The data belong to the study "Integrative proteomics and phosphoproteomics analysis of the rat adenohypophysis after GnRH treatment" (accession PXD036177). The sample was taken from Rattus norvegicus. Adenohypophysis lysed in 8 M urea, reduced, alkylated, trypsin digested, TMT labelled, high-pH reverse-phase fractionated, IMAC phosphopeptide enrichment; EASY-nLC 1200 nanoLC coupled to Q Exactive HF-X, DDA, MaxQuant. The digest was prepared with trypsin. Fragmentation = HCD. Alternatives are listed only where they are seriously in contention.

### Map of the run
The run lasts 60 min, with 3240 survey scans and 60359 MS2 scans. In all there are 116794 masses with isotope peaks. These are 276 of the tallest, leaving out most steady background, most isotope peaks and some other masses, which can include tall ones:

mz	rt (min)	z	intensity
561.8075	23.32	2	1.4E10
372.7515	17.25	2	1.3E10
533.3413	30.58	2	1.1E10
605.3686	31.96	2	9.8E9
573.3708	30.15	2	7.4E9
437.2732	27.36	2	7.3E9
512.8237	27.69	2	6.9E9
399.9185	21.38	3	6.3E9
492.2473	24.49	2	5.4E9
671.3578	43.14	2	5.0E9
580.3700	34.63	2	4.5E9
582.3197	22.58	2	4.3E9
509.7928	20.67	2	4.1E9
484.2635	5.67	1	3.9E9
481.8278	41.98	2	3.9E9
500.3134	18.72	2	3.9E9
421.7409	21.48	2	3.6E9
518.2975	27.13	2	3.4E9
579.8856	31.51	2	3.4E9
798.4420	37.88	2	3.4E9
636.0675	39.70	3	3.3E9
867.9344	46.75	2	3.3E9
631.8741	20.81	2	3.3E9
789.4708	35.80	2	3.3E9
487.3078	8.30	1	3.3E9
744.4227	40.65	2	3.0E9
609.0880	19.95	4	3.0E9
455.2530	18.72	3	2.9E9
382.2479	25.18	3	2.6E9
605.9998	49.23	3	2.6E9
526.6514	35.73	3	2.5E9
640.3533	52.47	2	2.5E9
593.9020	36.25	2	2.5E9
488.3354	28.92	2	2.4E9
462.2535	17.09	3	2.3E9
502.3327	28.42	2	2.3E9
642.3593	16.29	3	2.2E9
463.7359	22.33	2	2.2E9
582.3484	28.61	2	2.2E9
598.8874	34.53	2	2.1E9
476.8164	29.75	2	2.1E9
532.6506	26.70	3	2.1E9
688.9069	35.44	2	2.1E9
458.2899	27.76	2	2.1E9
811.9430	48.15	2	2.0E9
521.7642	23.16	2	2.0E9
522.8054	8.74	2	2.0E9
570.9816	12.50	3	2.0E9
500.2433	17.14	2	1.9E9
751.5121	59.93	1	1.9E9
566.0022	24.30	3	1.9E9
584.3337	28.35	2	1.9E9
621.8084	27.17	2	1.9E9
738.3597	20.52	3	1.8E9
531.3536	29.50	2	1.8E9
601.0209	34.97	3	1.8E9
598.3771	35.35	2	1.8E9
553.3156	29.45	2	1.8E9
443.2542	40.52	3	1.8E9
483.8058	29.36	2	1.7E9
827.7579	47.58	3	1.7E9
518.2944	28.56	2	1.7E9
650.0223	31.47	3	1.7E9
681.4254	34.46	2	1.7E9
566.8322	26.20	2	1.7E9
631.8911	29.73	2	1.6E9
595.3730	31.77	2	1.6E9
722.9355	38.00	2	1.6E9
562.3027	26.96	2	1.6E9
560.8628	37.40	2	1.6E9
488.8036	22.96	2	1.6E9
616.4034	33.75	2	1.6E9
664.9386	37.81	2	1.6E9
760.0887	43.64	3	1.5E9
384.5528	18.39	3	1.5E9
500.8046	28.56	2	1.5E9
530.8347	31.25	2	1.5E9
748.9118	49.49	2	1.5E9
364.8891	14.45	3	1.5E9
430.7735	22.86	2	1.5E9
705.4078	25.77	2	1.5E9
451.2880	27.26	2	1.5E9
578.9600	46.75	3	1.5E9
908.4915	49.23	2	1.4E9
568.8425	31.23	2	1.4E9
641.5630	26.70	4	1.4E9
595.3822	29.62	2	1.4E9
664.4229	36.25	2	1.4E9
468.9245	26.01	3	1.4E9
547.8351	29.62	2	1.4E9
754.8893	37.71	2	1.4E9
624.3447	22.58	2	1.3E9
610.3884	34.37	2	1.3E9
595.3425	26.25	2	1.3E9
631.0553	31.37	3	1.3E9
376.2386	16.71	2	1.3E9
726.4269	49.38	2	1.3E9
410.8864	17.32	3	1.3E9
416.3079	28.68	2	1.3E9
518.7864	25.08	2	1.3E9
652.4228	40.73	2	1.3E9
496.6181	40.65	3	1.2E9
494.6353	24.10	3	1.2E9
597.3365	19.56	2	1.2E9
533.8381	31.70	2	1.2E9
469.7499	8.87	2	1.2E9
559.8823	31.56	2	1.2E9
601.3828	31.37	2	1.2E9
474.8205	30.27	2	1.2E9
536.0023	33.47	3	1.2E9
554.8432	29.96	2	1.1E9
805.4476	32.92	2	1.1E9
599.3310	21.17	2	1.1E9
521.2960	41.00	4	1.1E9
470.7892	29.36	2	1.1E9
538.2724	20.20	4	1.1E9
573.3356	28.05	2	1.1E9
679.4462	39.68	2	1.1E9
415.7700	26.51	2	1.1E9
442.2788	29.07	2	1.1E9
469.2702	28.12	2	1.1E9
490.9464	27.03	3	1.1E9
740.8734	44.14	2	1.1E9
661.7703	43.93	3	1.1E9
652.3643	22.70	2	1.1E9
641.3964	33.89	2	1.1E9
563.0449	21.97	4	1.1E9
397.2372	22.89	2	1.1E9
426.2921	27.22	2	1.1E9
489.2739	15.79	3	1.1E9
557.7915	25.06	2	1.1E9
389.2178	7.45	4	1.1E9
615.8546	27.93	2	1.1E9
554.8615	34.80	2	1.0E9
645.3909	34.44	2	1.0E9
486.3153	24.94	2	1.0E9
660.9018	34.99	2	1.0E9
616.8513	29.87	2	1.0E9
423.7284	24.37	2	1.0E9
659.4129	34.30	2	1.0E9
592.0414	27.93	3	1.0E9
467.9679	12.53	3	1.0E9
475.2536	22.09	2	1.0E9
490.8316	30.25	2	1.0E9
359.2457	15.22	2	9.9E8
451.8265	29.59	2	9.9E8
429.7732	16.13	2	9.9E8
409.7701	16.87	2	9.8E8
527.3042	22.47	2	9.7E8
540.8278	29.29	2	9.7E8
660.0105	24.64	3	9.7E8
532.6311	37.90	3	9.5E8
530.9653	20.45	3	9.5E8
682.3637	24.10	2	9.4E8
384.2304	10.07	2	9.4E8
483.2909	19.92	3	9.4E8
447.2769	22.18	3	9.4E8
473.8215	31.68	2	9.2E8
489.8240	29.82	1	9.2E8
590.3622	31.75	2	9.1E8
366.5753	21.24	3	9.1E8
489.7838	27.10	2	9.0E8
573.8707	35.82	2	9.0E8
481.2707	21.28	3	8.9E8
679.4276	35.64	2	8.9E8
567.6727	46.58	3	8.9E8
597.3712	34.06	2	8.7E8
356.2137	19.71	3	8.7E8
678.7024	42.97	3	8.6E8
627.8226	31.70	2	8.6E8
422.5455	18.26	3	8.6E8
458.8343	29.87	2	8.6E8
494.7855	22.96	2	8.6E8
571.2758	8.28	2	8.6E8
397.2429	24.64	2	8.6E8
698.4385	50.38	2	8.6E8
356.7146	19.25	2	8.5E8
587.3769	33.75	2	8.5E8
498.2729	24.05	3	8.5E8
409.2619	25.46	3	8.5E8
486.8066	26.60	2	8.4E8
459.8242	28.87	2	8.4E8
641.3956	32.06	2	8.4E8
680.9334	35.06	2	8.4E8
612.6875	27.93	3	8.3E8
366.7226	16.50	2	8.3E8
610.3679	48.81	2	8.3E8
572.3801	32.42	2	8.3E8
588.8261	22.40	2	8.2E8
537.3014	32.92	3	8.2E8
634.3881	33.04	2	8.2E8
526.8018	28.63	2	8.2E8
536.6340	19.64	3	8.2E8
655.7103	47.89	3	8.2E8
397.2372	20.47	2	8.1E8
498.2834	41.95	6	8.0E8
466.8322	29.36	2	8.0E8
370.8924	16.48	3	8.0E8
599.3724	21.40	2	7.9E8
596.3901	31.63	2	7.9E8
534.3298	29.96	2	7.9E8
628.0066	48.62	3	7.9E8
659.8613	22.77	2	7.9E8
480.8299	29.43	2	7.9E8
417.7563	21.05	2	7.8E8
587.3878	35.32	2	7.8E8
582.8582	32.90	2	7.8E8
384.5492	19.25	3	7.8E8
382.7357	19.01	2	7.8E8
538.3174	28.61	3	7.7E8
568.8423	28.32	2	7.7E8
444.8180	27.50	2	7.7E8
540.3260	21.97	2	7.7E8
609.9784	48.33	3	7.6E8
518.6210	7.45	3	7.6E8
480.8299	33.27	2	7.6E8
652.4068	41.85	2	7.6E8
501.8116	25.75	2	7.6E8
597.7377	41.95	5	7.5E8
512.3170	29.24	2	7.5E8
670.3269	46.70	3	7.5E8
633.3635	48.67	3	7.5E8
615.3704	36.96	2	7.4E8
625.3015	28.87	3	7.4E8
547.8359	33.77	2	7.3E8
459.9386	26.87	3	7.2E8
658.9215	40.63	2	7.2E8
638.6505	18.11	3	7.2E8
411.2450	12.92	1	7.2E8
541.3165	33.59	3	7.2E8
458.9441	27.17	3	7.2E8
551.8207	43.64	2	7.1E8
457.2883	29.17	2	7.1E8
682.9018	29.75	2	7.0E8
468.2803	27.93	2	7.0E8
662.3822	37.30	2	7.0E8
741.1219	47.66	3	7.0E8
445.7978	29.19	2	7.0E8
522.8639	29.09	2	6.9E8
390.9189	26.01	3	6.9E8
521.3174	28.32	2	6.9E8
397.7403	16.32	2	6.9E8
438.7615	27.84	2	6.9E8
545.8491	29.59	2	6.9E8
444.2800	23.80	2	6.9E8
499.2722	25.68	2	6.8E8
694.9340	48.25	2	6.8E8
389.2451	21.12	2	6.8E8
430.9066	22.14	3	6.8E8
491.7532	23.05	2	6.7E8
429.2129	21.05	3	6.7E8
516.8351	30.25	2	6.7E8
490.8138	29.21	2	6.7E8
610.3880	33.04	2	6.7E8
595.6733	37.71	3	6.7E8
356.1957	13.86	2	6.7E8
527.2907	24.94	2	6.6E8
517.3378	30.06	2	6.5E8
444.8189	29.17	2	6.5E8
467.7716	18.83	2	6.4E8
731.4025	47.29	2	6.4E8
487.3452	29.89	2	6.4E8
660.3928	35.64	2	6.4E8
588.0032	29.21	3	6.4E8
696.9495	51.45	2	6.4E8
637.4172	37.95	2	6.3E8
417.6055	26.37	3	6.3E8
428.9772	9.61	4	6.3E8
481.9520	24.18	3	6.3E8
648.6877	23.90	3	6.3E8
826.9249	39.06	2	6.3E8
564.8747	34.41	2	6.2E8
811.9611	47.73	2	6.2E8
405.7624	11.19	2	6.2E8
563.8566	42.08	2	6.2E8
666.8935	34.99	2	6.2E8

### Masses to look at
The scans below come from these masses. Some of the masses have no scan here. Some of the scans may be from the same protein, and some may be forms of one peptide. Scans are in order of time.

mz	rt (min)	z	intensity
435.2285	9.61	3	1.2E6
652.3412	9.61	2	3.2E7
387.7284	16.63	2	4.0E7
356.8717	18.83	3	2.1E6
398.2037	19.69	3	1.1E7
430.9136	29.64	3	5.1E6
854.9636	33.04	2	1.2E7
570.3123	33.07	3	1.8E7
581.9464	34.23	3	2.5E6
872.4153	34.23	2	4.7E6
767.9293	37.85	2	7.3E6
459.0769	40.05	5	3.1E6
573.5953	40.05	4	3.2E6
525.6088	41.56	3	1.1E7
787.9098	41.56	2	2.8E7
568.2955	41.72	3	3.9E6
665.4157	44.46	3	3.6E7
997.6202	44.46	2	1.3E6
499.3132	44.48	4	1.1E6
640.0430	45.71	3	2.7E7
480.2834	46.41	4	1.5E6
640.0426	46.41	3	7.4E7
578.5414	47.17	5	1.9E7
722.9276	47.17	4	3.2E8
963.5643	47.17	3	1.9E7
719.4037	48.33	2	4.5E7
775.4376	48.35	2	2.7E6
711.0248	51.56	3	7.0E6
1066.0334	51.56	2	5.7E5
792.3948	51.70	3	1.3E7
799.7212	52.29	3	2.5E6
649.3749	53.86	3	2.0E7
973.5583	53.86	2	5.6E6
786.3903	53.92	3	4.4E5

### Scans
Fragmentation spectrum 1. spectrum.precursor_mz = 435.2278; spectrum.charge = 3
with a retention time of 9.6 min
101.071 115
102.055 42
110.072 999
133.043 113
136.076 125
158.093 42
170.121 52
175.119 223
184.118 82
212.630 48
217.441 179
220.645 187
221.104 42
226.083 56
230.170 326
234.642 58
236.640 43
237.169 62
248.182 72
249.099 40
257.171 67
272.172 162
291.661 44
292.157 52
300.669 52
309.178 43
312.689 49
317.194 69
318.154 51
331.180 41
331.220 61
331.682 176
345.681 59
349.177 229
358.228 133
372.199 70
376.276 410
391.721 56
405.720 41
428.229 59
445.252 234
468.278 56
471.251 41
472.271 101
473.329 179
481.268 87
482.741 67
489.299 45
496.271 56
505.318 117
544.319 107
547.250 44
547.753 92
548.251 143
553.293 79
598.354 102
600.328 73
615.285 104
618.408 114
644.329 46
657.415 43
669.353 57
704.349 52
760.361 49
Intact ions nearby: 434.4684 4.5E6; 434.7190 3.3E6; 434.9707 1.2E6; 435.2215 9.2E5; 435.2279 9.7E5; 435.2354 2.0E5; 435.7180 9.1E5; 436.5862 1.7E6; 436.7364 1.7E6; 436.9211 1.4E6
Call: [TMT6plex]-GANQC[Carbamidomethyl]VQAAR, 0.90
Protein: Ribokinase (Rbks, A6HA35)
Ion assignments:
* 175.119 = y1
* 317.194 = y3
* 445.252 = y4
* 544.319 = y5
* 704.349 = y6
* 358.228 = b2
* 472.271 = b3
* 600.328 = b4
* 760.361 = b5
* 158.093 = y1-NH3
* 428.229 = y4-NH3
* 101.071 = immonium Q
* 133.043 = immonium C(cam)
* 230.170 = tag ion

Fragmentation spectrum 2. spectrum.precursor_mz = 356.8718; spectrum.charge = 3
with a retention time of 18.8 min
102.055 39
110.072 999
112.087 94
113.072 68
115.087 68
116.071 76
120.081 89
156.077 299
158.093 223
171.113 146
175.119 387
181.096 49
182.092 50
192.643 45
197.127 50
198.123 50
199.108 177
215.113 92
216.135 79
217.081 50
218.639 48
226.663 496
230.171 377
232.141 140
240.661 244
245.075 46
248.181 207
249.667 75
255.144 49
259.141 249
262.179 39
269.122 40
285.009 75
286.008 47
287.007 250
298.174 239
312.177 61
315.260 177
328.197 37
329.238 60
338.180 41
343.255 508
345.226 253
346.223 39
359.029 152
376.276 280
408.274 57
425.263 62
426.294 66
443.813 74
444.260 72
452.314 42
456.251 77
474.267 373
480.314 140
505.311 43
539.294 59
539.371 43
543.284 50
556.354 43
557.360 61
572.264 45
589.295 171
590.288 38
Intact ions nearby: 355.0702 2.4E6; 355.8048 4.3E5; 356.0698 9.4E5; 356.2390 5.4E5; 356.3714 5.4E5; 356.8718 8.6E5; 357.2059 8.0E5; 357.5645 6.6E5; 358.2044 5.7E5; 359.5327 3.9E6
Call: [TMT6plex]-LHN[Deamidated]ELGR, 0.99
Protein: Lanosterol synthase (Lss, P48450)
Ion assignments:
* 175.119 = y1
* 232.141 = y2
* 345.226 = y3
* 474.267 = y4
* 589.295 = y5
* 343.255 = b1
* 480.314 = b2
* 240.661 = b2^2
* 298.174 = b3^2
* 158.093 = y1-NH3
* 215.113 = y2-NH3
* 328.197 = y3-NH3
* 572.264 = y5-NH3
* 315.260 = a1
* 171.113 = LG internal
* 217.081 = N[Deamidated]E-CO internal
* 245.075 = N[Deamidated]E internal
* 102.055 = immonium E
* 110.072 = immonium H
* 112.087 = immonium R-NH3
* 230.171 = tag ion

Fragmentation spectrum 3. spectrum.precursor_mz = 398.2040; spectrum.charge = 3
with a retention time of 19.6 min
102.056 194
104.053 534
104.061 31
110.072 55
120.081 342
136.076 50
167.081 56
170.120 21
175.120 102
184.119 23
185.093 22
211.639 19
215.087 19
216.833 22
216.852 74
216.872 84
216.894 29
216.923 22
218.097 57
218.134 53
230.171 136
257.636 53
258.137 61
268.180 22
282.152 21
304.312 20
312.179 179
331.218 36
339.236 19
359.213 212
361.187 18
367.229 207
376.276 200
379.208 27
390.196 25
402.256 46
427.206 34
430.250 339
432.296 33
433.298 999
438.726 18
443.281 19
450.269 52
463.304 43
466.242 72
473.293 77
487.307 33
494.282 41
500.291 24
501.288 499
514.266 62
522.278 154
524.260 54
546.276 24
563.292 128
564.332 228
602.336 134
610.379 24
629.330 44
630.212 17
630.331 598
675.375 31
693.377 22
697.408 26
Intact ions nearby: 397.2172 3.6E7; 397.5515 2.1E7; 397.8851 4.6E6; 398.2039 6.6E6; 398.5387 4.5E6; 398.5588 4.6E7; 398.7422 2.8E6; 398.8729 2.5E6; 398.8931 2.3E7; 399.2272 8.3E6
Call: [TMT6plex]-EYFPDHR, 0.99
Protein: Lanosterol synthase (Lss, P48450)
Ion assignments:
* 175.120 = y1
* 312.179 = y2
* 427.206 = y3
* 524.260 = y4
* 359.213 = b1
* 522.278 = b2
* 331.218 = a1
* 494.282 = a2
* 102.056 = immonium E
* 110.072 = immonium H
* 120.081 = immonium F
* 136.076 = immonium Y
* 230.171 = tag ion

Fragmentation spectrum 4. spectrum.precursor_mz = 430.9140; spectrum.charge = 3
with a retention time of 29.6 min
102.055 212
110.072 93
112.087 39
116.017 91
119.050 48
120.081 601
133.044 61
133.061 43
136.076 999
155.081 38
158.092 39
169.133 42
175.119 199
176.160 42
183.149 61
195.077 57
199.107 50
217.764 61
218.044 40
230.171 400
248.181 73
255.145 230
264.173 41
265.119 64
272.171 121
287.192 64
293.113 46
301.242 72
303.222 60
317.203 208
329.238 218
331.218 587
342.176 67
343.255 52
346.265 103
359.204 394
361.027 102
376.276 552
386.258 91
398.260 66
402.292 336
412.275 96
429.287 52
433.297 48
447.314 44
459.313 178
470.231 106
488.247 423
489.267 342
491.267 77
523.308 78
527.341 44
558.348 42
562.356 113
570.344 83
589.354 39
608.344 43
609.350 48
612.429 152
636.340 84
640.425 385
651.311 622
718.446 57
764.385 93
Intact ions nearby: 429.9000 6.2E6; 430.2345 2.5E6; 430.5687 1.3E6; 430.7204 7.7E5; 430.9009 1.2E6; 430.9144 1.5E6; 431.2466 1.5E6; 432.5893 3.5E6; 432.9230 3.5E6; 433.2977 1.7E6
Call: [TMT6plex]-TVPIYESPR, 0.50; [TMT6plex]-TVPLYESPR, 0.50
Mass alone cannot separate the I and L versions.
Protein: DNA damage-binding protein 1 (Ddb1, Q9ESW0)
Ion assignments, assuming the first:
* 175.119 = y1
* 272.171 = y2
* 359.204 = y3
* 488.247 = y4
* 651.311 = y5
* 331.218 = b1
* 527.341 = b3
* 640.425 = b4
* 158.092 = y1-NH3
* 255.145 = y2-NH3
* 342.176 = y3-NH3
* 470.231 = y4-H2O
* 412.275 = b2-H2O
* 303.222 = a1
* 402.292 = a2
* 612.429 = a4
* 265.119 = YE-CO internal
* 293.113 = YE internal
* 102.055 = immonium E
* 112.087 = immonium R-NH3
* 136.076 = immonium Y
* 230.171 = tag ion

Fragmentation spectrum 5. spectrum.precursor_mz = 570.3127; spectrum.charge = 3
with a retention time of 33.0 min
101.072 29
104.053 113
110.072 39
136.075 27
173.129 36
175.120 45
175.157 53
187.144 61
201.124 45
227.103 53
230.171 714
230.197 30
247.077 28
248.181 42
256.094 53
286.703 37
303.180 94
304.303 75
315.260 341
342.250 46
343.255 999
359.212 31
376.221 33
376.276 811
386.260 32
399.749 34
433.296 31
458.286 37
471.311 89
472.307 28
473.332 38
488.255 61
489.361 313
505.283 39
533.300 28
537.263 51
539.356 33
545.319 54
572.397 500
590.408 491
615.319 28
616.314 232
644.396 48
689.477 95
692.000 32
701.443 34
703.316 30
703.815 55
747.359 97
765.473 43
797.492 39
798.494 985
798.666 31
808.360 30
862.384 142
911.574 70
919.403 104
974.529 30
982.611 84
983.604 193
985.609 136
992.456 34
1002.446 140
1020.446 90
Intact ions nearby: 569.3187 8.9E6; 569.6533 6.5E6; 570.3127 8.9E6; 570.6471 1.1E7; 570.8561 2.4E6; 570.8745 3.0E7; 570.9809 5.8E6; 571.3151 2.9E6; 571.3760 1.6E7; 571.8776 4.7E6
Call: [TMT6plex]-EEQMDGTVTLK[TMT6plex], 0.99
Protein: DNA damage-binding protein 1 (Ddb1, Q9ESW0)
Ion assignments:
* 376.276 = y1
* 489.361 = y2
* 590.408 = y3
* 689.477 = y4
* 359.212 = b1
* 488.255 = b2
* 616.314 = b3
* 747.359 = b4
* 862.384 = b5
* 919.403 = b6
* 1020.446 = b7
* 572.397 = y3-H2O
* 286.703 = y3-H2O^2
* 1002.446 = b7-H2O
* 992.456 = a7
* 101.072 = immonium Q
* 104.053 = immonium M
* 230.171 = tag ion

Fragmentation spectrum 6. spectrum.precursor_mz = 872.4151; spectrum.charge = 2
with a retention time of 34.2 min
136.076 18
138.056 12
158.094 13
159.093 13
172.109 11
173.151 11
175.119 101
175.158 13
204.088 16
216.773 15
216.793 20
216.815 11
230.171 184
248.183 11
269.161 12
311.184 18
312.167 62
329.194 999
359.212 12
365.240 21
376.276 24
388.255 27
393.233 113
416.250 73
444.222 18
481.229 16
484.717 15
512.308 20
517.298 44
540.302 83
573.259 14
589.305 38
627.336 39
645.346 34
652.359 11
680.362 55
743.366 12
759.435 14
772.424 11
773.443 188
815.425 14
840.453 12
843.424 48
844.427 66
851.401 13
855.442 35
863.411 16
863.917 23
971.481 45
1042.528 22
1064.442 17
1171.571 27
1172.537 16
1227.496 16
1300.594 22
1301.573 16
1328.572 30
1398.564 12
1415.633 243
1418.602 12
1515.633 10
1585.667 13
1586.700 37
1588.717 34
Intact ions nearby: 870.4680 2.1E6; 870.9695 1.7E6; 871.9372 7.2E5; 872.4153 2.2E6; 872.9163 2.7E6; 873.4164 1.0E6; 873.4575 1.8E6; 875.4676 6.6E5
Call: [TMT6plex]-WTYYQAEEDPGR, 0.99
Protein: Lanosterol synthase (Lss, P48450)
Ion assignments:
* 175.119 = y1
* 329.194 = y3
* 444.222 = y4
* 573.259 = y5
* 1328.572 = y11
* 416.250 = b1
* 517.298 = b2
* 680.362 = b3
* 843.424 = b4
* 971.481 = b5
* 1042.528 = b6
* 1171.571 = b7
* 1300.594 = b8
* 1415.633 = b9
* 158.094 = y1-NH3
* 311.184 = y3-H2O
* 312.167 = y3-NH3
* 388.255 = a1
* 652.359 = a3
* 815.425 = a4
* 863.411 = parent-H2O^2
* 136.076 = immonium Y
* 159.093 = immonium W
* 230.171 = tag ion
* 863.917 = parent-H2O^2+i

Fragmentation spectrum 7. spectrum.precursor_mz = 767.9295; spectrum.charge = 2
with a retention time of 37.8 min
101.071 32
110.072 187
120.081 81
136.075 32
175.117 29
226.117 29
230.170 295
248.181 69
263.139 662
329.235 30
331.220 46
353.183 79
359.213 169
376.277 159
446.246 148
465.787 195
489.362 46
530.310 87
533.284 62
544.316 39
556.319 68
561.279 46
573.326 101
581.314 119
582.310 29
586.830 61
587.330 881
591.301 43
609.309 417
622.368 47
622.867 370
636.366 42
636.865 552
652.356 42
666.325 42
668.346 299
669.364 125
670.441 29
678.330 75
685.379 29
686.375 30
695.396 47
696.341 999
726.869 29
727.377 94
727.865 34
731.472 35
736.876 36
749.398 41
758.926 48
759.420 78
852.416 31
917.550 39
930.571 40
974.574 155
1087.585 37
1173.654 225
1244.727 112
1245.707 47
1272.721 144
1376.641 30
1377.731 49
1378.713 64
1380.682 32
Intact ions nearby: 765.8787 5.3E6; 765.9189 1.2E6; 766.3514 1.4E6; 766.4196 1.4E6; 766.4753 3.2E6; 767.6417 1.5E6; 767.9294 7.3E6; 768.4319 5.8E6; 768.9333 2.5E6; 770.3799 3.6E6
Call: no confident match

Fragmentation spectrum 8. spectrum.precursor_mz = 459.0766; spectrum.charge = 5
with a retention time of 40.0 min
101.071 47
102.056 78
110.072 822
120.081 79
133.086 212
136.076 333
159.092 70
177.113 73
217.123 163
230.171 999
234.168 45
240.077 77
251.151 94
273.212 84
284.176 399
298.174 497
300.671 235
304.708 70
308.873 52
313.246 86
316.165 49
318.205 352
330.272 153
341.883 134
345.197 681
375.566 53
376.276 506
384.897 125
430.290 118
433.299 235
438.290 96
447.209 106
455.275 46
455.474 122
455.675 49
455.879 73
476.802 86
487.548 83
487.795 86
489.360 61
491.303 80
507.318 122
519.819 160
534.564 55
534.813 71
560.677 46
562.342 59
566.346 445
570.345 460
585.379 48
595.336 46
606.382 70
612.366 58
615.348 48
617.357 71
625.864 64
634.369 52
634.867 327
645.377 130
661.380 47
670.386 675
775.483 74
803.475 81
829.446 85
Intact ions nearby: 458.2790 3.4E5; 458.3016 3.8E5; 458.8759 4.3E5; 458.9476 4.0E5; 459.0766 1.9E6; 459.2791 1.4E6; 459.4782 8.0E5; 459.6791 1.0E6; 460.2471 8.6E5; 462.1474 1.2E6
Call: [TMT6plex]-DLHK[TMT6plex]AETYLRVMK[TMT6plex], 0.99
Protein: Somatotropin (Gh1, P01244)
Ion assignments:
* 376.276 = y1
* 507.318 = y2
* 606.382 = y3
* 438.290 = y5^2
* 519.819 = y6^2
* 570.345 = y7^2
* 634.867 = y8^2
* 670.386 = y9^2
* 566.346 = y10^3
* 345.197 = b1
* 595.336 = b3
* 298.174 = b3^2
* 476.802 = b4^2
* 318.205 = b4^3
* 341.883 = b5^3
* 384.897 = b6^3
* 625.864 = y8-H2O^2
* 661.380 = y9-H2O^2
* 430.290 = a2
* 455.474 = parent-H2O^5
* 455.675 = parent-NH3^5
* 251.151 = LH internal
* 102.056 = immonium E
* 110.072 = immonium H
* 136.076 = immonium Y
* 230.171 = tag ion
* 455.879 = parent-NH3^5+i

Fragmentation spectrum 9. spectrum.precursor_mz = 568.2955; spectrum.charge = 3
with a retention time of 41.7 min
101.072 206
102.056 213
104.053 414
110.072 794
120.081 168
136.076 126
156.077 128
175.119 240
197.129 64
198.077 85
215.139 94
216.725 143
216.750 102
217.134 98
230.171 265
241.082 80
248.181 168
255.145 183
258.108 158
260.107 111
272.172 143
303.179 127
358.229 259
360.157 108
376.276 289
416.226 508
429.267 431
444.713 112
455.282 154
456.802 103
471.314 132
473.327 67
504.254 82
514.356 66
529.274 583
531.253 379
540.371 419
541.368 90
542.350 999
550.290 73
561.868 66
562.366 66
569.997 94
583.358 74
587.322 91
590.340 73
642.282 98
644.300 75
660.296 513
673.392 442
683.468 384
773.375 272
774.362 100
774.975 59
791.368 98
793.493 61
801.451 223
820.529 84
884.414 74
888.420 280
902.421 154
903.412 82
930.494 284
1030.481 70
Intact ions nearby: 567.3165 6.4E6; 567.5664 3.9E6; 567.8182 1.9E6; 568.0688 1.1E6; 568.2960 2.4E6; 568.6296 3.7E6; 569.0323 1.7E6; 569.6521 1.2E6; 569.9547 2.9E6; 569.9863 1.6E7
Call: [TMT6plex]-QALMQELEDGSPR, 0.99
Protein: Somatotropin (Gh1, P01244)
Ion assignments:
* 175.119 = y1
* 272.172 = y2
* 416.226 = y4
* 531.253 = y5
* 660.296 = y6
* 773.375 = y7
* 902.421 = y8
* 1030.481 = y9
* 358.229 = b1
* 429.267 = b2
* 542.350 = b3
* 673.392 = b4
* 801.451 = b5
* 930.494 = b6
* 255.145 = y2-NH3
* 642.282 = y6-H2O
* 884.414 = y8-H2O
* 514.356 = a3
* 258.108 = QE internal
* 260.107 = MQ internal
* 101.072 = immonium Q
* 102.056 = immonium E
* 104.053 = immonium M
* 230.171 = tag ion

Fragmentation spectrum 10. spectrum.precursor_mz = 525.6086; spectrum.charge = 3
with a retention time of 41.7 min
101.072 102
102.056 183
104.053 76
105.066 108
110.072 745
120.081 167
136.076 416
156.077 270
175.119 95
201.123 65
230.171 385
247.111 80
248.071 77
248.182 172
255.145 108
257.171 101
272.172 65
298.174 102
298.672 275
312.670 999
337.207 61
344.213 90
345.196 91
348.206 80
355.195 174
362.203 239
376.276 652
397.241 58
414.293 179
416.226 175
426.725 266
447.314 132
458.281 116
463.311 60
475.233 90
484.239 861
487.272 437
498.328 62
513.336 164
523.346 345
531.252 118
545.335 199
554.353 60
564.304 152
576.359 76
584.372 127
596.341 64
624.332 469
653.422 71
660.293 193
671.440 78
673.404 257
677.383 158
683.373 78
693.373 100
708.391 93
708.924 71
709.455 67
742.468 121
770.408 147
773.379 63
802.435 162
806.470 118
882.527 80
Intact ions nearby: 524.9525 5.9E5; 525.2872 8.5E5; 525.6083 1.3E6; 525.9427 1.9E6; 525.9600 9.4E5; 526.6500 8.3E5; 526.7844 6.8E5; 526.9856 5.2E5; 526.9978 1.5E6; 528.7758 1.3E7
Against scan 9, this peptide measures about 128.06 Da lighter. Shared peaks include that scan's y1, y2, y4, y5, y6 and y7. Moved by the same mass: that scan's b3 to 414.293 (b2 here), b4 to 545.335 (b3 here), b6 to 802.435 (b5 here).
Call: [TMT6plex]-ALMQELEDGSPR, 0.90
Protein: Somatotropin (Gh1, P01244)
Ion assignments:
* 175.119 = y1
* 272.172 = y2
* 416.226 = y4
* 531.252 = y5
* 660.293 = y6
* 773.379 = y7
* 414.293 = b2
* 545.335 = b3
* 802.435 = b5
* 255.145 = y2-NH3
* 101.072 = immonium Q
* 102.056 = immonium E
* 104.053 = immonium M
* 230.171 = tag ion

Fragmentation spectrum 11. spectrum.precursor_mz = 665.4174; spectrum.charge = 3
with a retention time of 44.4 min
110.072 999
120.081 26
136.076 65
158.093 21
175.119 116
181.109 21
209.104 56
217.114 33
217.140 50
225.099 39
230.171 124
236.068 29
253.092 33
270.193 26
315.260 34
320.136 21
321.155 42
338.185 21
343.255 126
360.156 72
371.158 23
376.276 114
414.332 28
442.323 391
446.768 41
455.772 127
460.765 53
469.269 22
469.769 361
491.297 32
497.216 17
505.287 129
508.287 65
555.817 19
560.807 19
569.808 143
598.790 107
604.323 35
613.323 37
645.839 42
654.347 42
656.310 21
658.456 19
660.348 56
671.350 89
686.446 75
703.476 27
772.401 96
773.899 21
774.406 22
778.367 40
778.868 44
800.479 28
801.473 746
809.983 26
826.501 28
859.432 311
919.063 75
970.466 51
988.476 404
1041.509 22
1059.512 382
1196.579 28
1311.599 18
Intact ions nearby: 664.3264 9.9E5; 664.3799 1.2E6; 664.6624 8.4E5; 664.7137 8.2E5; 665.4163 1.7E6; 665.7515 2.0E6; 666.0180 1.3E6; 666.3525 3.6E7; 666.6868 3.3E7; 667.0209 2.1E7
Call: [TMT6plex]-IGQILK[TMT6plex]QTYDK[TMT6plex], 0.35
Protein: Somatotropin (Gh1, P01244), if the peptide is right
Ion assignments:
* 376.276 = y1
* 826.501 = y10^2
* 343.255 = b1
* 809.983 = b10^2
* 801.473 = b10-NH3^2
* 315.260 = a1
* 136.076 = immonium Y
* 230.171 = tag ion
Probable second peptide in the scan: [TMT6plex]-LVPFDHAESTYGLYR/3 at m/z 666.35, with y1 175.119, y2 338.185, b2 442.323, y4 508.287, y5 671.350, b4 686.446, y6 772.401, y7 859.432, y8 988.476, y9 1059.512, y11 1311.599

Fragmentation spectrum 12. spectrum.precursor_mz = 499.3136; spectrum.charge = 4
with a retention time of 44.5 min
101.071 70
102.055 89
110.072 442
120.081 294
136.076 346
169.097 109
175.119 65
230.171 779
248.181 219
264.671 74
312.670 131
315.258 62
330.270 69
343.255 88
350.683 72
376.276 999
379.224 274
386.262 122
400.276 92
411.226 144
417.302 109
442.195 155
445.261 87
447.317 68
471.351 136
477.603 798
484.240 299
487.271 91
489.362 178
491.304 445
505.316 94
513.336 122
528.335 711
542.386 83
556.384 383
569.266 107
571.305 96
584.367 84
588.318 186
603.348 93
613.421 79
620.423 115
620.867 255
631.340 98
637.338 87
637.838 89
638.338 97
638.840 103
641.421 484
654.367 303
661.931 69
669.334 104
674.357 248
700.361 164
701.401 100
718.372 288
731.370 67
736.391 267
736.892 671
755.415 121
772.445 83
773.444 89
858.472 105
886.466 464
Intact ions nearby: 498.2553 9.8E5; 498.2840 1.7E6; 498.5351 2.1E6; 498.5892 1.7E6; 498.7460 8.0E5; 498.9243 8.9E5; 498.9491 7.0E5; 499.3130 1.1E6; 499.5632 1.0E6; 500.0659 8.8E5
Call: [TMT6plex]-IGQILK[TMT6plex]QTYDK[TMT6plex], 0.99
Protein: Somatotropin (Gh1, P01244)
Ion assignments:
* 376.276 = y1
* 491.304 = y2
* 654.367 = y3
* 755.415 = y4
* 620.867 = y6^2
* 343.255 = b1
* 400.276 = b2
* 528.335 = b3
* 641.421 = b4
* 556.384 = b6^2
* 637.338 = y3-NH3
* 661.931 = b8-H2O^2
* 315.258 = a1
* 613.421 = a4
* 101.071 = immonium Q
* 136.076 = immonium Y
* 230.171 = tag ion

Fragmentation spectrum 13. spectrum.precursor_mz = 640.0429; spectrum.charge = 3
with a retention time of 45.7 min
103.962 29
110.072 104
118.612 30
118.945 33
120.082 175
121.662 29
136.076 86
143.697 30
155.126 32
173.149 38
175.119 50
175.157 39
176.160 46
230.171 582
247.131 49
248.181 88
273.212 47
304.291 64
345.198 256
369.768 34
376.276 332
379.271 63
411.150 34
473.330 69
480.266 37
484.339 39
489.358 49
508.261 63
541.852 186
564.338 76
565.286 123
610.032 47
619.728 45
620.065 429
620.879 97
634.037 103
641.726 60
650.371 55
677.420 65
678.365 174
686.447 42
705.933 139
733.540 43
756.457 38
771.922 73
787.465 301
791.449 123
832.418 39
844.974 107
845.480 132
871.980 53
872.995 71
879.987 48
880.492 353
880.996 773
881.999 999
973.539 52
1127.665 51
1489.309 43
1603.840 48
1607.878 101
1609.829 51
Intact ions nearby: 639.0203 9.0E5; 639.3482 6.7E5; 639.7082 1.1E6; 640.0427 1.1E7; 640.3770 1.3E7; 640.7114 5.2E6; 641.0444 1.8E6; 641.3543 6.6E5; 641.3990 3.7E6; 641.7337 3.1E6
Call: [TMT6plex]-N[Deamidated]YGLLSC[Carbamidomethyl]FK[TMT6plex]K[TMT6plex], 0.99
Protein: Somatotropin (Gh1, P01244)
Ion assignments:
* 376.276 = y1
* 733.540 = y2
* 1127.665 = y5
* 564.338 = y5^2
* 620.879 = y6^2
* 677.420 = y7^2
* 705.933 = y8^2
* 787.465 = y9^2
* 345.198 = b1
* 508.261 = b2
* 565.286 = b3
* 678.365 = b4
* 791.449 = b5
* 771.922 = b9^2
* 480.266 = a2
* 650.371 = a4
* 634.037 = parent-H2O^3
* 120.082 = immonium F
* 136.076 = immonium Y
* 230.171 = tag ion

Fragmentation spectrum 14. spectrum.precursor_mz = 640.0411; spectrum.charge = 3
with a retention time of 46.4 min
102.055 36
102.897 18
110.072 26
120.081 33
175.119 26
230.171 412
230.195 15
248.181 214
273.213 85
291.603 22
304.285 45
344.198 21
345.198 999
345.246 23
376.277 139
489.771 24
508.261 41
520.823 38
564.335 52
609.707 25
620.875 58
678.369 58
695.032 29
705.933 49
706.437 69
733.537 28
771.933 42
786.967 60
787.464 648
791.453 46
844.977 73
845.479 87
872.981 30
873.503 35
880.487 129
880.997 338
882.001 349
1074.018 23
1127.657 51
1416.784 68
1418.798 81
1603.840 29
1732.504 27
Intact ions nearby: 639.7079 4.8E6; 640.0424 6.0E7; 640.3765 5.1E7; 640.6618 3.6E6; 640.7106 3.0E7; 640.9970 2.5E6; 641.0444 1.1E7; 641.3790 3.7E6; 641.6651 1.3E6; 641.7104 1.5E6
Same precursor as scan 13. The peaks in common include scan 13's b9^2, y1, y2, y5, y5^2, y6^2, y8^2 and y9^2.
Call: [TMT6plex]-N[Deamidated]YGLLSC[Carbamidomethyl]FK[TMT6plex]K[TMT6plex], 0.99
Protein: Somatotropin (Gh1, P01244)
Ion assignments:
* 376.277 = y1
* 733.537 = y2
* 520.823 = y4^2
* 1127.657 = y5
* 564.335 = y5^2
* 620.875 = y6^2
* 705.933 = y8^2
* 787.464 = y9^2
* 345.198 = b1
* 508.261 = b2
* 678.369 = b4
* 791.453 = b5
* 771.933 = b9^2
* 120.081 = immonium F
* 230.171 = tag ion
* 706.437 = y8^2+i

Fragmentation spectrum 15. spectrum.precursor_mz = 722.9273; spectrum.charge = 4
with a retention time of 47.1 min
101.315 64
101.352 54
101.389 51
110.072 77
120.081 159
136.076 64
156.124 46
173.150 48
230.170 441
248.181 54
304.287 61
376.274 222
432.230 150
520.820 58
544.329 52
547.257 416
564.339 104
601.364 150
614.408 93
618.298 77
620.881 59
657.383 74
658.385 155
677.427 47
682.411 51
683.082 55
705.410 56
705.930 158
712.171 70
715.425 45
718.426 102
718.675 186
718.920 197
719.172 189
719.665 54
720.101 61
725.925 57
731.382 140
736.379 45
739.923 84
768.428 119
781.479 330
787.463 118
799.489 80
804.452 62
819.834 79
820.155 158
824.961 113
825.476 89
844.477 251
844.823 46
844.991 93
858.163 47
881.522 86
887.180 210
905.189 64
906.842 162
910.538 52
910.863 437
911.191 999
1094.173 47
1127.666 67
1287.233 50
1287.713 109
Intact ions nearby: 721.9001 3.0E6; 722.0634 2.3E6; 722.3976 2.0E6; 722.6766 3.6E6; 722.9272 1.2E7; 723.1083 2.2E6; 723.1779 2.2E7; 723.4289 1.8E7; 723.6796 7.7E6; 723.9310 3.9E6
Relative to scan 13, the neutral mass is about 970.57 Da heavier. Shared peaks include that scan's y1, y5, y5^2, y6^2, y7^2, y8^2 and y9^2.
Call: [TMT6plex]-SDDALLK[TMT6plex]NYGLLSC[Carbamidomethyl]FK[TMT6plex]K[TMT6plex], 0.99
Protein: Somatotropin (Gh1, P01244)
Ion assignments:
* 376.274 = y1
* 520.820 = y4^2
* 1127.666 = y5
* 564.339 = y5^2
* 620.881 = y6^2
* 677.427 = y7^2
* 705.930 = y8^2
* 787.463 = y9^2
* 682.411 = y11^3
* 720.101 = y12^3
* 781.479 = y14^3
* 819.834 = y15^3
* 858.163 = y16^3
* 432.230 = b2
* 547.257 = b3
* 618.298 = b4
* 731.382 = b5
* 844.477 = b6
* 601.364 = b7^2
* 658.385 = b8^2
* 739.923 = b9^2
* 768.428 = b10^2
* 824.961 = b11^2
* 881.522 = b12^2
* 718.426 = parent-H2O^4
* 718.675 = parent-NH3^4
* 120.081 = immonium F
* 136.076 = immonium Y
* 230.170 = tag ion
* 718.920 = parent-NH3^4+i
* 719.172 = parent-NH3^4+2i

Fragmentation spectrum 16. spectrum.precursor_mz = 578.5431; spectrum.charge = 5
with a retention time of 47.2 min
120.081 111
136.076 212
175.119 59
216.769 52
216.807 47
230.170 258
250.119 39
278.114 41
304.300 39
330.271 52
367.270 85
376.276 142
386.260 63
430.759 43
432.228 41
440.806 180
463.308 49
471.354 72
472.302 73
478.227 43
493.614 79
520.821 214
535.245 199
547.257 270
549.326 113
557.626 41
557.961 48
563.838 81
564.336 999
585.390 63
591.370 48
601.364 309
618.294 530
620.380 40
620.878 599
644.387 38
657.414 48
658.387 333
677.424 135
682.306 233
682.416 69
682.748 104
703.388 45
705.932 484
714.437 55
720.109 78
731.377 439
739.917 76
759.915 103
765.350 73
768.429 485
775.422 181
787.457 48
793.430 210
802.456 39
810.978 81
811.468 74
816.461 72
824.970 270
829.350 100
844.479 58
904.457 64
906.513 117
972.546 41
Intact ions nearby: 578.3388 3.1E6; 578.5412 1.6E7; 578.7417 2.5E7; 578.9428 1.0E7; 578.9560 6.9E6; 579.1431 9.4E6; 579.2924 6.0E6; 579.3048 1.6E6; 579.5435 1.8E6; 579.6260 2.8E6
The same neutral mass as scan 15, at another charge and at about the same time. Recurring here: that scan's y4^2, y5^2, y6^2, y7^2, y8^2, y9^2, y11^3 and y12^3.
Call: [TMT6plex]-SDDALLK[TMT6plex]NYGLLSC[Carbamidomethyl]FK[TMT6plex]K[TMT6plex], 0.99
Protein: Somatotropin (Gh1, P01244)
Ion assignments:
* 376.276 = y1
* 367.270 = y2^2
* 440.806 = y3^2
* 520.821 = y4^2
* 564.336 = y5^2
* 620.878 = y6^2
* 677.424 = y7^2
* 705.932 = y8^2
* 787.457 = y9^2
* 844.479 = y10^2
* 682.416 = y11^3
* 720.109 = y12^3
* 432.228 = b2
* 547.257 = b3
* 618.294 = b4
* 731.377 = b5
* 601.364 = b7^2
* 658.387 = b8^2
* 739.917 = b9^2
* 768.429 = b10^2
* 824.970 = b11^2
* 759.915 = b10-NH3^2
* 816.461 = b11-NH3^2
* 703.388 = a5
* 250.119 = NY-CO internal
* 278.114 = NY internal
* 585.390 = LK[TMT6plex]N internal
* 120.081 = immonium F
* 136.076 = immonium Y
* 230.170 = tag ion
* 682.748 = y11^3+i
Probable second peptide in the scan: [TMT6plex]-IFTNSLM[Oxidation]FGTSDR/3 at m/z 578.63, with y1 175.119, y4 478.227, y5 535.245, b3 591.370, y7 829.350

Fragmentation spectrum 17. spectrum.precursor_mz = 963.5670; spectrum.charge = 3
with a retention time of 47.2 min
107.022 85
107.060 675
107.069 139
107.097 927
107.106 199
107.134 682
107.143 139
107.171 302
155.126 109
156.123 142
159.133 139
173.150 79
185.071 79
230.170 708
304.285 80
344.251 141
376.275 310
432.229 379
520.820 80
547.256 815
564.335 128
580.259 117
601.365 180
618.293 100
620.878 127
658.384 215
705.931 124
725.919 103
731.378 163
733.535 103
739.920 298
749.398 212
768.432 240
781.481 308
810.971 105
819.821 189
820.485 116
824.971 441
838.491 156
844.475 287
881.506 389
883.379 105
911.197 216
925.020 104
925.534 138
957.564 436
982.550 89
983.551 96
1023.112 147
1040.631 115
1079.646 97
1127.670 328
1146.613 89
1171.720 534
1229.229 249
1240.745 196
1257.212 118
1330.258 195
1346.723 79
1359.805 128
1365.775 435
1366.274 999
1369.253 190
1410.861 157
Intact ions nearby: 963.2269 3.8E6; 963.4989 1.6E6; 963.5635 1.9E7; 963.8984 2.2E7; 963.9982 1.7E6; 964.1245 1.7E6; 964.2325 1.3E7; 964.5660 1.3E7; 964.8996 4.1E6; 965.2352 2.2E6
The same neutral mass as scan 16, at another charge and at about the same time. The peaks in common include that scan's b9^2, b10^2, b11^2, y1, y4^2, y5^2, y6^2 and y8^2.
Call: [TMT6plex]-SDDALLK[TMT6plex]NYGLLSC[Carbamidomethyl]FK[TMT6plex]K[TMT6plex], 0.99
Protein: Somatotropin (Gh1, P01244)
Ion assignments:
* 376.275 = y1
* 733.535 = y2
* 1040.631 = y4
* 520.820 = y4^2
* 1127.670 = y5
* 564.335 = y5^2
* 1240.745 = y6
* 620.878 = y6^2
* 1410.861 = y8
* 705.931 = y8^2
* 1023.112 = y11^2
* 1079.646 = y12^2
* 1171.720 = y14^2
* 781.481 = y14^3
* 1229.229 = y15^2
* 819.821 = y15^3
* 432.229 = b2
* 547.256 = b3
* 618.293 = b4
* 731.378 = b5
* 601.365 = b7^2
* 658.384 = b8^2
* 739.920 = b9^2
* 768.432 = b10^2
* 824.971 = b11^2
* 881.506 = b12^2
* 925.020 = b13^2
* 1257.212 = b16^2
* 957.564 = parent-H2O^3
* 230.170 = tag ion

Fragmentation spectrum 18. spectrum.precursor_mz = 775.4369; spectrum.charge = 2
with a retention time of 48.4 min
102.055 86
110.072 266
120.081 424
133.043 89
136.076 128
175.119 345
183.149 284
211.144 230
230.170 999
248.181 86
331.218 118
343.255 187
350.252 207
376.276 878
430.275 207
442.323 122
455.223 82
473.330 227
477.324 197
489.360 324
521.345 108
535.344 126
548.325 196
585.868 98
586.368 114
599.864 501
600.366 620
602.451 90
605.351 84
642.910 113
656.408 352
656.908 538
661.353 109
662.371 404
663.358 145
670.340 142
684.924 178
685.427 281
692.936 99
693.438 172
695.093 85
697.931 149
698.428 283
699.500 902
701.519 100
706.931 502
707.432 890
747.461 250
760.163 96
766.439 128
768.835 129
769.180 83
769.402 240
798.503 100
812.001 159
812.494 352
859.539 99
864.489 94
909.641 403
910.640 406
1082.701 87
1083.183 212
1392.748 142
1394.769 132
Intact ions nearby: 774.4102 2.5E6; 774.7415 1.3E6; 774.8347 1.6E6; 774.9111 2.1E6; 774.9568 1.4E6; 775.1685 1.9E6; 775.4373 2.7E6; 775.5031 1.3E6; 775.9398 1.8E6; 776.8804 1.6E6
Call: [TMT6plex]-TLC[Carbamidomethyl]LFLTPAER, 0.90
Protein: Guanine nucleotide exchange factor C9orf72 homolog (C9orf72, Q66HC3)
Ion assignments:
* 175.119 = y1
* 331.218 = b1
* 864.489 = b5
* 455.223 = y4-NH3
* 766.439 = parent-H2O^2
* 102.055 = immonium E
* 120.081 = immonium F
* 133.043 = immonium C(cam)
* 230.170 = tag ion

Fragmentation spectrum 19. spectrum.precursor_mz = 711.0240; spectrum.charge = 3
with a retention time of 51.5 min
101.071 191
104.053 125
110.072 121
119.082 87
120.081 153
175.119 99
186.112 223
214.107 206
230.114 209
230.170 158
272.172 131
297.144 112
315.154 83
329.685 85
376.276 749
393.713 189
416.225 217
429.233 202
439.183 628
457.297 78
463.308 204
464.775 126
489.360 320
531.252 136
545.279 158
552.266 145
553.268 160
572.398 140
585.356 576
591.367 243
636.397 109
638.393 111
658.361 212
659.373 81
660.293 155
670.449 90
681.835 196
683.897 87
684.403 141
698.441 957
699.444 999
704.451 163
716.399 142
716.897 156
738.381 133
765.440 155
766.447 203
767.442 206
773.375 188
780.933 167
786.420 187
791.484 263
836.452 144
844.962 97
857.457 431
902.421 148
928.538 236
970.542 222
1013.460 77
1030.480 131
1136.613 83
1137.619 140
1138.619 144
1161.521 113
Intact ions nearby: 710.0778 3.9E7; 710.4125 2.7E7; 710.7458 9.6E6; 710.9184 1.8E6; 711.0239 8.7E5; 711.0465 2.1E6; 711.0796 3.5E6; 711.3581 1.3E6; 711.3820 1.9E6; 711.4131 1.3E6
Relative to scan 9, this peptide measures about 428.19 Da heavier. Shared peaks include that scan's y1, y2, y4, y5, y6, y7, y8 and y9. Moved by the same mass: that scan's b1 to 786.420 (b5 here), b2 to 857.457 (b6 here), b3 to 970.542 (b7 here).
Call: [TMT6plex]-EEGIQALMQELEDGSPR, 0.99
Protein: Somatotropin (Gh1, P01244)
Ion assignments:
* 175.119 = y1
* 272.172 = y2
* 416.225 = y4
* 531.252 = y5
* 660.293 = y6
* 773.375 = y7
* 902.421 = y8
* 1030.480 = y9
* 1161.521 = y10
* 545.279 = b3
* 658.361 = b4
* 786.420 = b5
* 857.457 = b6
* 970.542 = b7
* 1013.460 = y9-NH3
* 101.071 = immonium Q
* 104.053 = immonium M
* 230.170 = tag ion

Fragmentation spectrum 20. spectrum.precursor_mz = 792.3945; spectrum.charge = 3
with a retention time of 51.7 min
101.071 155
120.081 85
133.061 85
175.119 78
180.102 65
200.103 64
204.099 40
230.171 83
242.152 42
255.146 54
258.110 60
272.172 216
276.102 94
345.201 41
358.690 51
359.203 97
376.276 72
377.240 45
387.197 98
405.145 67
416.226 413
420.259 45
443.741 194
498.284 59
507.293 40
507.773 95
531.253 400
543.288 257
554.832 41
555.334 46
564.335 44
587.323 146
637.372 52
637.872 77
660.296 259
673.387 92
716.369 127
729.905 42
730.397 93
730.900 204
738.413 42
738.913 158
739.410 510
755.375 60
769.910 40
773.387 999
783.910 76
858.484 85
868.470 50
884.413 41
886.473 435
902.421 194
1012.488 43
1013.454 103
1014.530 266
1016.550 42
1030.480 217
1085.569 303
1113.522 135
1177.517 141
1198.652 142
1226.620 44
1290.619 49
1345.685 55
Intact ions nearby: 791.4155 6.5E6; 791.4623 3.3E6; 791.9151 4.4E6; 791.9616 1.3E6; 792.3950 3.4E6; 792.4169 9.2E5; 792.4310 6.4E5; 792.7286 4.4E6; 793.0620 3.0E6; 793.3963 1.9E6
Relative to scan 19, this peptide measures about 244.11 Da heavier. Shared peaks include that scan's y1, y2, y4, y5, y6, y8 and y9.
Call: [TMT6plex]-DLEEGIQALM[Oxidation]QELEDGSPR, 0.99
Protein: Somatotropin (Gh1, P01244)
Ion assignments:
* 175.119 = y1
* 272.172 = y2
* 359.203 = y3
* 416.226 = y4
* 531.253 = y5
* 660.296 = y6
* 387.197 = y7^2
* 902.421 = y8
* 1030.480 = y9
* 1177.517 = y10
* 345.201 = b1
* 587.323 = b3
* 716.369 = b4
* 773.387 = b5
* 886.473 = b6
* 1014.530 = b7
* 1085.569 = b8
* 1198.652 = b9
* 1345.685 = b10
* 255.146 = y2-NH3
* 200.103 = y4-NH3^2
* 884.413 = y8-H2O
* 1013.454 = y9-NH3
* 1113.522 = y10-CH4SO
* 755.375 = b5-H2O
* 868.470 = b6-H2O
* 242.152 = IQ internal
* 258.110 = QE internal
* 276.102 = M[Oxidation]Q internal
* 405.145 = M[Oxidation]QE internal
* 101.071 = immonium Q
* 230.171 = tag ion

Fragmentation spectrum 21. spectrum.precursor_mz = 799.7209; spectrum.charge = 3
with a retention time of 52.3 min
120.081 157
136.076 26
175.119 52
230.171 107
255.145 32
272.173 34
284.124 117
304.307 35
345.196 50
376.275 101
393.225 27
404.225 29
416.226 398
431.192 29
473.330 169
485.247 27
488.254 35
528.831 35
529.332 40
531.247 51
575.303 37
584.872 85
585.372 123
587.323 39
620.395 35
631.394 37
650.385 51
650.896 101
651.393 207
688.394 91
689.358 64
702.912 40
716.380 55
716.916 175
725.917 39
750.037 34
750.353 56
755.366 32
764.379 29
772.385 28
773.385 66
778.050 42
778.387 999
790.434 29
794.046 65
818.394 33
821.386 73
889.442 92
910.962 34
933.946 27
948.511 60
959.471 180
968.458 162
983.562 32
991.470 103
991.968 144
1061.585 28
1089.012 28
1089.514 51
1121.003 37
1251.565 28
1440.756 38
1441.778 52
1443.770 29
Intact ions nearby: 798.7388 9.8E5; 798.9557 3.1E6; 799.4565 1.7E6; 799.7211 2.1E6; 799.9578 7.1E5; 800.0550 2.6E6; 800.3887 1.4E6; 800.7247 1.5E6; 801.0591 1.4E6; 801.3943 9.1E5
Call: [TMT6plex]-DLEEGIQALM[Oxidation]QELEDGSPR + a sodium ion in place of a proton (+21.982 Da) (site open), 0.40
Protein: Somatotropin (Gh1, P01244), if the peptide is right
Ion assignments:
* 175.119 = y1
* 272.173 = y2
* 416.226 = y4
* 531.247 = y5
* 345.196 = b1
* 587.323 = b3
* 773.385 = b5
* 255.145 = y2-NH3
* 755.366 = b5-H2O
* 778.387 = parent-CH4SO^3
* 794.046 = parent-NH3^3
* 230.171 = tag ion

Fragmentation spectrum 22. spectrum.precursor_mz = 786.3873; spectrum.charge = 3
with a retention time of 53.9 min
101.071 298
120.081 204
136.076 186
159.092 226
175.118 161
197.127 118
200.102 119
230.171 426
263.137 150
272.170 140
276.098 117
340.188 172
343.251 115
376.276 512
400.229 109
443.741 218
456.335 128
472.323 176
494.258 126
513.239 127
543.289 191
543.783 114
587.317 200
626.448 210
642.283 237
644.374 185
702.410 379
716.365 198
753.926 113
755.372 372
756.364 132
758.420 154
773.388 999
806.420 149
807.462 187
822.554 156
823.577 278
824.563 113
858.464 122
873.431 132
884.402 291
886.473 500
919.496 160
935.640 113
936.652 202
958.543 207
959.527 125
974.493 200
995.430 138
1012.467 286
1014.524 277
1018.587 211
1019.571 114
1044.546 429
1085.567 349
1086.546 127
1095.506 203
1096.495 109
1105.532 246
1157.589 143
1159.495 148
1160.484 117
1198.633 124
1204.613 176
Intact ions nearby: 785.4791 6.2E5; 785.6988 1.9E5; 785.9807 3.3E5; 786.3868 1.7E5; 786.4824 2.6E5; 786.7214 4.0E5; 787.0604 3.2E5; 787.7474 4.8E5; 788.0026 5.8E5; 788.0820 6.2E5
Against scan 20, this peptide measures about 18.02 Da lighter. Recurring here: that scan's b4, b5, b6, b7, b8, b9, y1 and y2. Moved by the same mass: scan 20's y5 to 513.239, y6 to 642.283, y8 to 884.402, y9 to 1012.467, y10 to 1159.495.
Call: [TMT6plex]-DLEEGIQALM[Oxidation]QELED[Dehydrated]GSPR, 0.55; [TMT6plex]-DLEEGIQALM[Oxidation]QELEDGS[Dehydrated]PR, 0.35
Too few site-determining ions to place the modification firmly.
Protein: Somatotropin (Gh1, P01244)
Ion assignments, assuming the first:
* 175.118 = y1
* 272.170 = y2
* 513.239 = y5
* 642.283 = y6
* 755.372 = y7
* 884.402 = y8
* 1012.467 = y9
* 1159.495 = y10
* 587.317 = b3
* 716.365 = b4
* 773.388 = b5
* 886.473 = b6
* 1014.524 = b7
* 1085.567 = b8
* 1198.633 = b9
* 200.102 = y4-NH3^2
* 995.430 = y9-NH3
* 1095.506 = y10-CH4SO
* 101.071 = immonium Q
* 230.171 = tag ion

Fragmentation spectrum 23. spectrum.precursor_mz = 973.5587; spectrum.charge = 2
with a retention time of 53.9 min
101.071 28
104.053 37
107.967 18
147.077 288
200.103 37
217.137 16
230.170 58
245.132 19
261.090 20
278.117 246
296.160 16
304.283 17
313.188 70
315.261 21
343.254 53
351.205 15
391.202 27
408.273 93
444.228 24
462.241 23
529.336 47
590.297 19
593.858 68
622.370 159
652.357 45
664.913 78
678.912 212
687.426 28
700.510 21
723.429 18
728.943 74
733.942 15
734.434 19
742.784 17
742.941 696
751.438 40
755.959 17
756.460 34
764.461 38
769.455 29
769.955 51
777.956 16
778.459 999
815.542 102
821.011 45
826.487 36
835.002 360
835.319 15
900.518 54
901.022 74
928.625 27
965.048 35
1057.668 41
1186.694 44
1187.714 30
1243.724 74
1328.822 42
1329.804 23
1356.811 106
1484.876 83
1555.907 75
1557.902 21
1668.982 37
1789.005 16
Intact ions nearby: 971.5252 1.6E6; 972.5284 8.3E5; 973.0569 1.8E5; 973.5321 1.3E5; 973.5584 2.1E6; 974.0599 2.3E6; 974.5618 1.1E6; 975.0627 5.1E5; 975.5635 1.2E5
Call: [TMT6plex]-LK[TMT6plex]DLEEGIQALMQ, 0.99
Protein: Somatotropin (Gh1, P01244)
Ion assignments:
* 147.077 = y1
* 278.117 = y2
* 391.202 = y3
* 462.241 = y4
* 590.297 = y5
* 343.254 = b1
* 700.510 = b2
* 815.542 = b3
* 928.625 = b4
* 1057.668 = b5
* 593.858 = b6^2
* 1243.724 = b7
* 622.370 = b7^2
* 1356.811 = b8
* 678.912 = b8^2
* 1484.876 = b9
* 742.941 = b9^2
* 1555.907 = b10
* 778.459 = b10^2
* 1668.982 = b11
* 835.002 = b11^2
* 900.518 = b12^2
* 261.090 = y2-NH3
* 444.228 = y4-H2O
* 733.942 = b9-H2O^2
* 734.434 = b9-NH3^2
* 769.455 = b10-H2O^2
* 769.955 = b10-NH3^2
* 826.487 = b11-NH3^2
* 315.261 = a1
* 1328.822 = a8
* 965.048 = parent-NH3^2
* 200.103 = QA internal
* 217.137 = LM-CO internal
* 245.132 = LM internal
* 313.188 = IQA internal
* 101.071 = immonium Q
* 104.053 = immonium M
* 230.170 = tag ion
* 901.022 = b12^2+i

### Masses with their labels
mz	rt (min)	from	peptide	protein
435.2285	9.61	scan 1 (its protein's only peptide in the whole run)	[TMT6plex]-GANQC[Carbamidomethyl]VQAAR	Rbks (rests on one peptide)
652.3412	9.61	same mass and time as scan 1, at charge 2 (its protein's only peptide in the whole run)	[TMT6plex]-GANQC[Carbamidomethyl]VQAAR	Rbks (rests on one peptide)
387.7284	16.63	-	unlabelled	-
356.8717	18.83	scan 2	[TMT6plex]-LHN[Deamidated]ELGR	Lss
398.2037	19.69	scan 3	[TMT6plex]-EYFPDHR	Lss
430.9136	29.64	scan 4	[TMT6plex]-TVPIYESPR (I or L uncertain)	Ddb1
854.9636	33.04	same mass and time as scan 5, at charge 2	[TMT6plex]-EEQMDGTVTLK[TMT6plex]	Ddb1
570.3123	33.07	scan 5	[TMT6plex]-EEQMDGTVTLK[TMT6plex]	Ddb1
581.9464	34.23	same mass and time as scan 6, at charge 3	[TMT6plex]-WTYYQAEEDPGR	Lss
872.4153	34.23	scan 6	[TMT6plex]-WTYYQAEEDPGR	Lss
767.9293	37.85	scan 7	unlabelled	-
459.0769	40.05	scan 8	[TMT6plex]-DLHK[TMT6plex]AETYLRVMK[TMT6plex]	Gh1
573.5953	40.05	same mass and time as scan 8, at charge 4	[TMT6plex]-DLHK[TMT6plex]AETYLRVMK[TMT6plex]	Gh1
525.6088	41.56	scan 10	[TMT6plex]-ALMQELEDGSPR	Gh1
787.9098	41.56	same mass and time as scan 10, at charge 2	[TMT6plex]-ALMQELEDGSPR	Gh1
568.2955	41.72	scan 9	[TMT6plex]-QALMQELEDGSPR	Gh1
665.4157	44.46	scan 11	[TMT6plex]-IGQILK[TMT6plex]QTYDK[TMT6plex] (only a guess)	Gh1, if the peptide is right
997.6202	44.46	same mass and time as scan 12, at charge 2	[TMT6plex]-IGQILK[TMT6plex]QTYDK[TMT6plex]	Gh1
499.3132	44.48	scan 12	[TMT6plex]-IGQILK[TMT6plex]QTYDK[TMT6plex]	Gh1
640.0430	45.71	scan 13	[TMT6plex]-N[Deamidated]YGLLSC[Carbamidomethyl]FK[TMT6plex]K[TMT6plex]	Gh1
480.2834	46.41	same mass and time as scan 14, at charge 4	[TMT6plex]-N[Deamidated]YGLLSC[Carbamidomethyl]FK[TMT6plex]K[TMT6plex]	Gh1
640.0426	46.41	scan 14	[TMT6plex]-N[Deamidated]YGLLSC[Carbamidomethyl]FK[TMT6plex]K[TMT6plex]	Gh1
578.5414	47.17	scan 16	[TMT6plex]-SDDALLK[TMT6plex]NYGLLSC[Carbamidomethyl]FK[TMT6plex]K[TMT6plex]	Gh1
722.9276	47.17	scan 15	[TMT6plex]-SDDALLK[TMT6plex]NYGLLSC[Carbamidomethyl]FK[TMT6plex]K[TMT6plex]	Gh1
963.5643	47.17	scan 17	[TMT6plex]-SDDALLK[TMT6plex]NYGLLSC[Carbamidomethyl]FK[TMT6plex]K[TMT6plex]	Gh1
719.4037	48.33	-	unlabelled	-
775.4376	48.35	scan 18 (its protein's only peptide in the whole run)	[TMT6plex]-TLC[Carbamidomethyl]LFLTPAER	C9orf72 (rests on one peptide)
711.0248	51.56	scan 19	[TMT6plex]-EEGIQALMQELEDGSPR	Gh1
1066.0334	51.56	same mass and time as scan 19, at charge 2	[TMT6plex]-EEGIQALMQELEDGSPR	Gh1
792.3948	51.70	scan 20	[TMT6plex]-DLEEGIQALM[Oxidation]QELEDGSPR	Gh1
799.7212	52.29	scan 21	[TMT6plex]-DLEEGIQALM[Oxidation]QELEDGSPR + a sodium ion in place of a proton (+21.982 Da) (site open) (only a guess)	Gh1, if the peptide is right
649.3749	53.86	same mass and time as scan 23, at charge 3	[TMT6plex]-LK[TMT6plex]DLEEGIQALMQ	Gh1
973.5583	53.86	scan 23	[TMT6plex]-LK[TMT6plex]DLEEGIQALMQ	Gh1
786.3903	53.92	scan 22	[TMT6plex]-DLEEGIQALM[Oxidation]QELED[Dehydrated]GSPR (site uncertain)	Gh1

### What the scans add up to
- Scans 2, 3 and 6: 3 peptides of Lanosterol synthase (Lss, P48450). These scans cover residues 27-33, 36-47 and 547-553 of its 733 residues.
- Scans 4 and 5: 2 peptides of DNA damage-binding protein 1 (Ddb1, Q9ESW0). These scans cover residues 288-298 and 714-722 of its 1140 residues.
- Scans 8, 9, 10, 12, 13, 14, 15, 16, 17, 19, 20, 22 and 23: 9 peptides of Somatotropin (Gh1, P01244). These scans cover residues 138-169 and 176-205 of its 216 residues. Scans 11 and 21 may belong here too.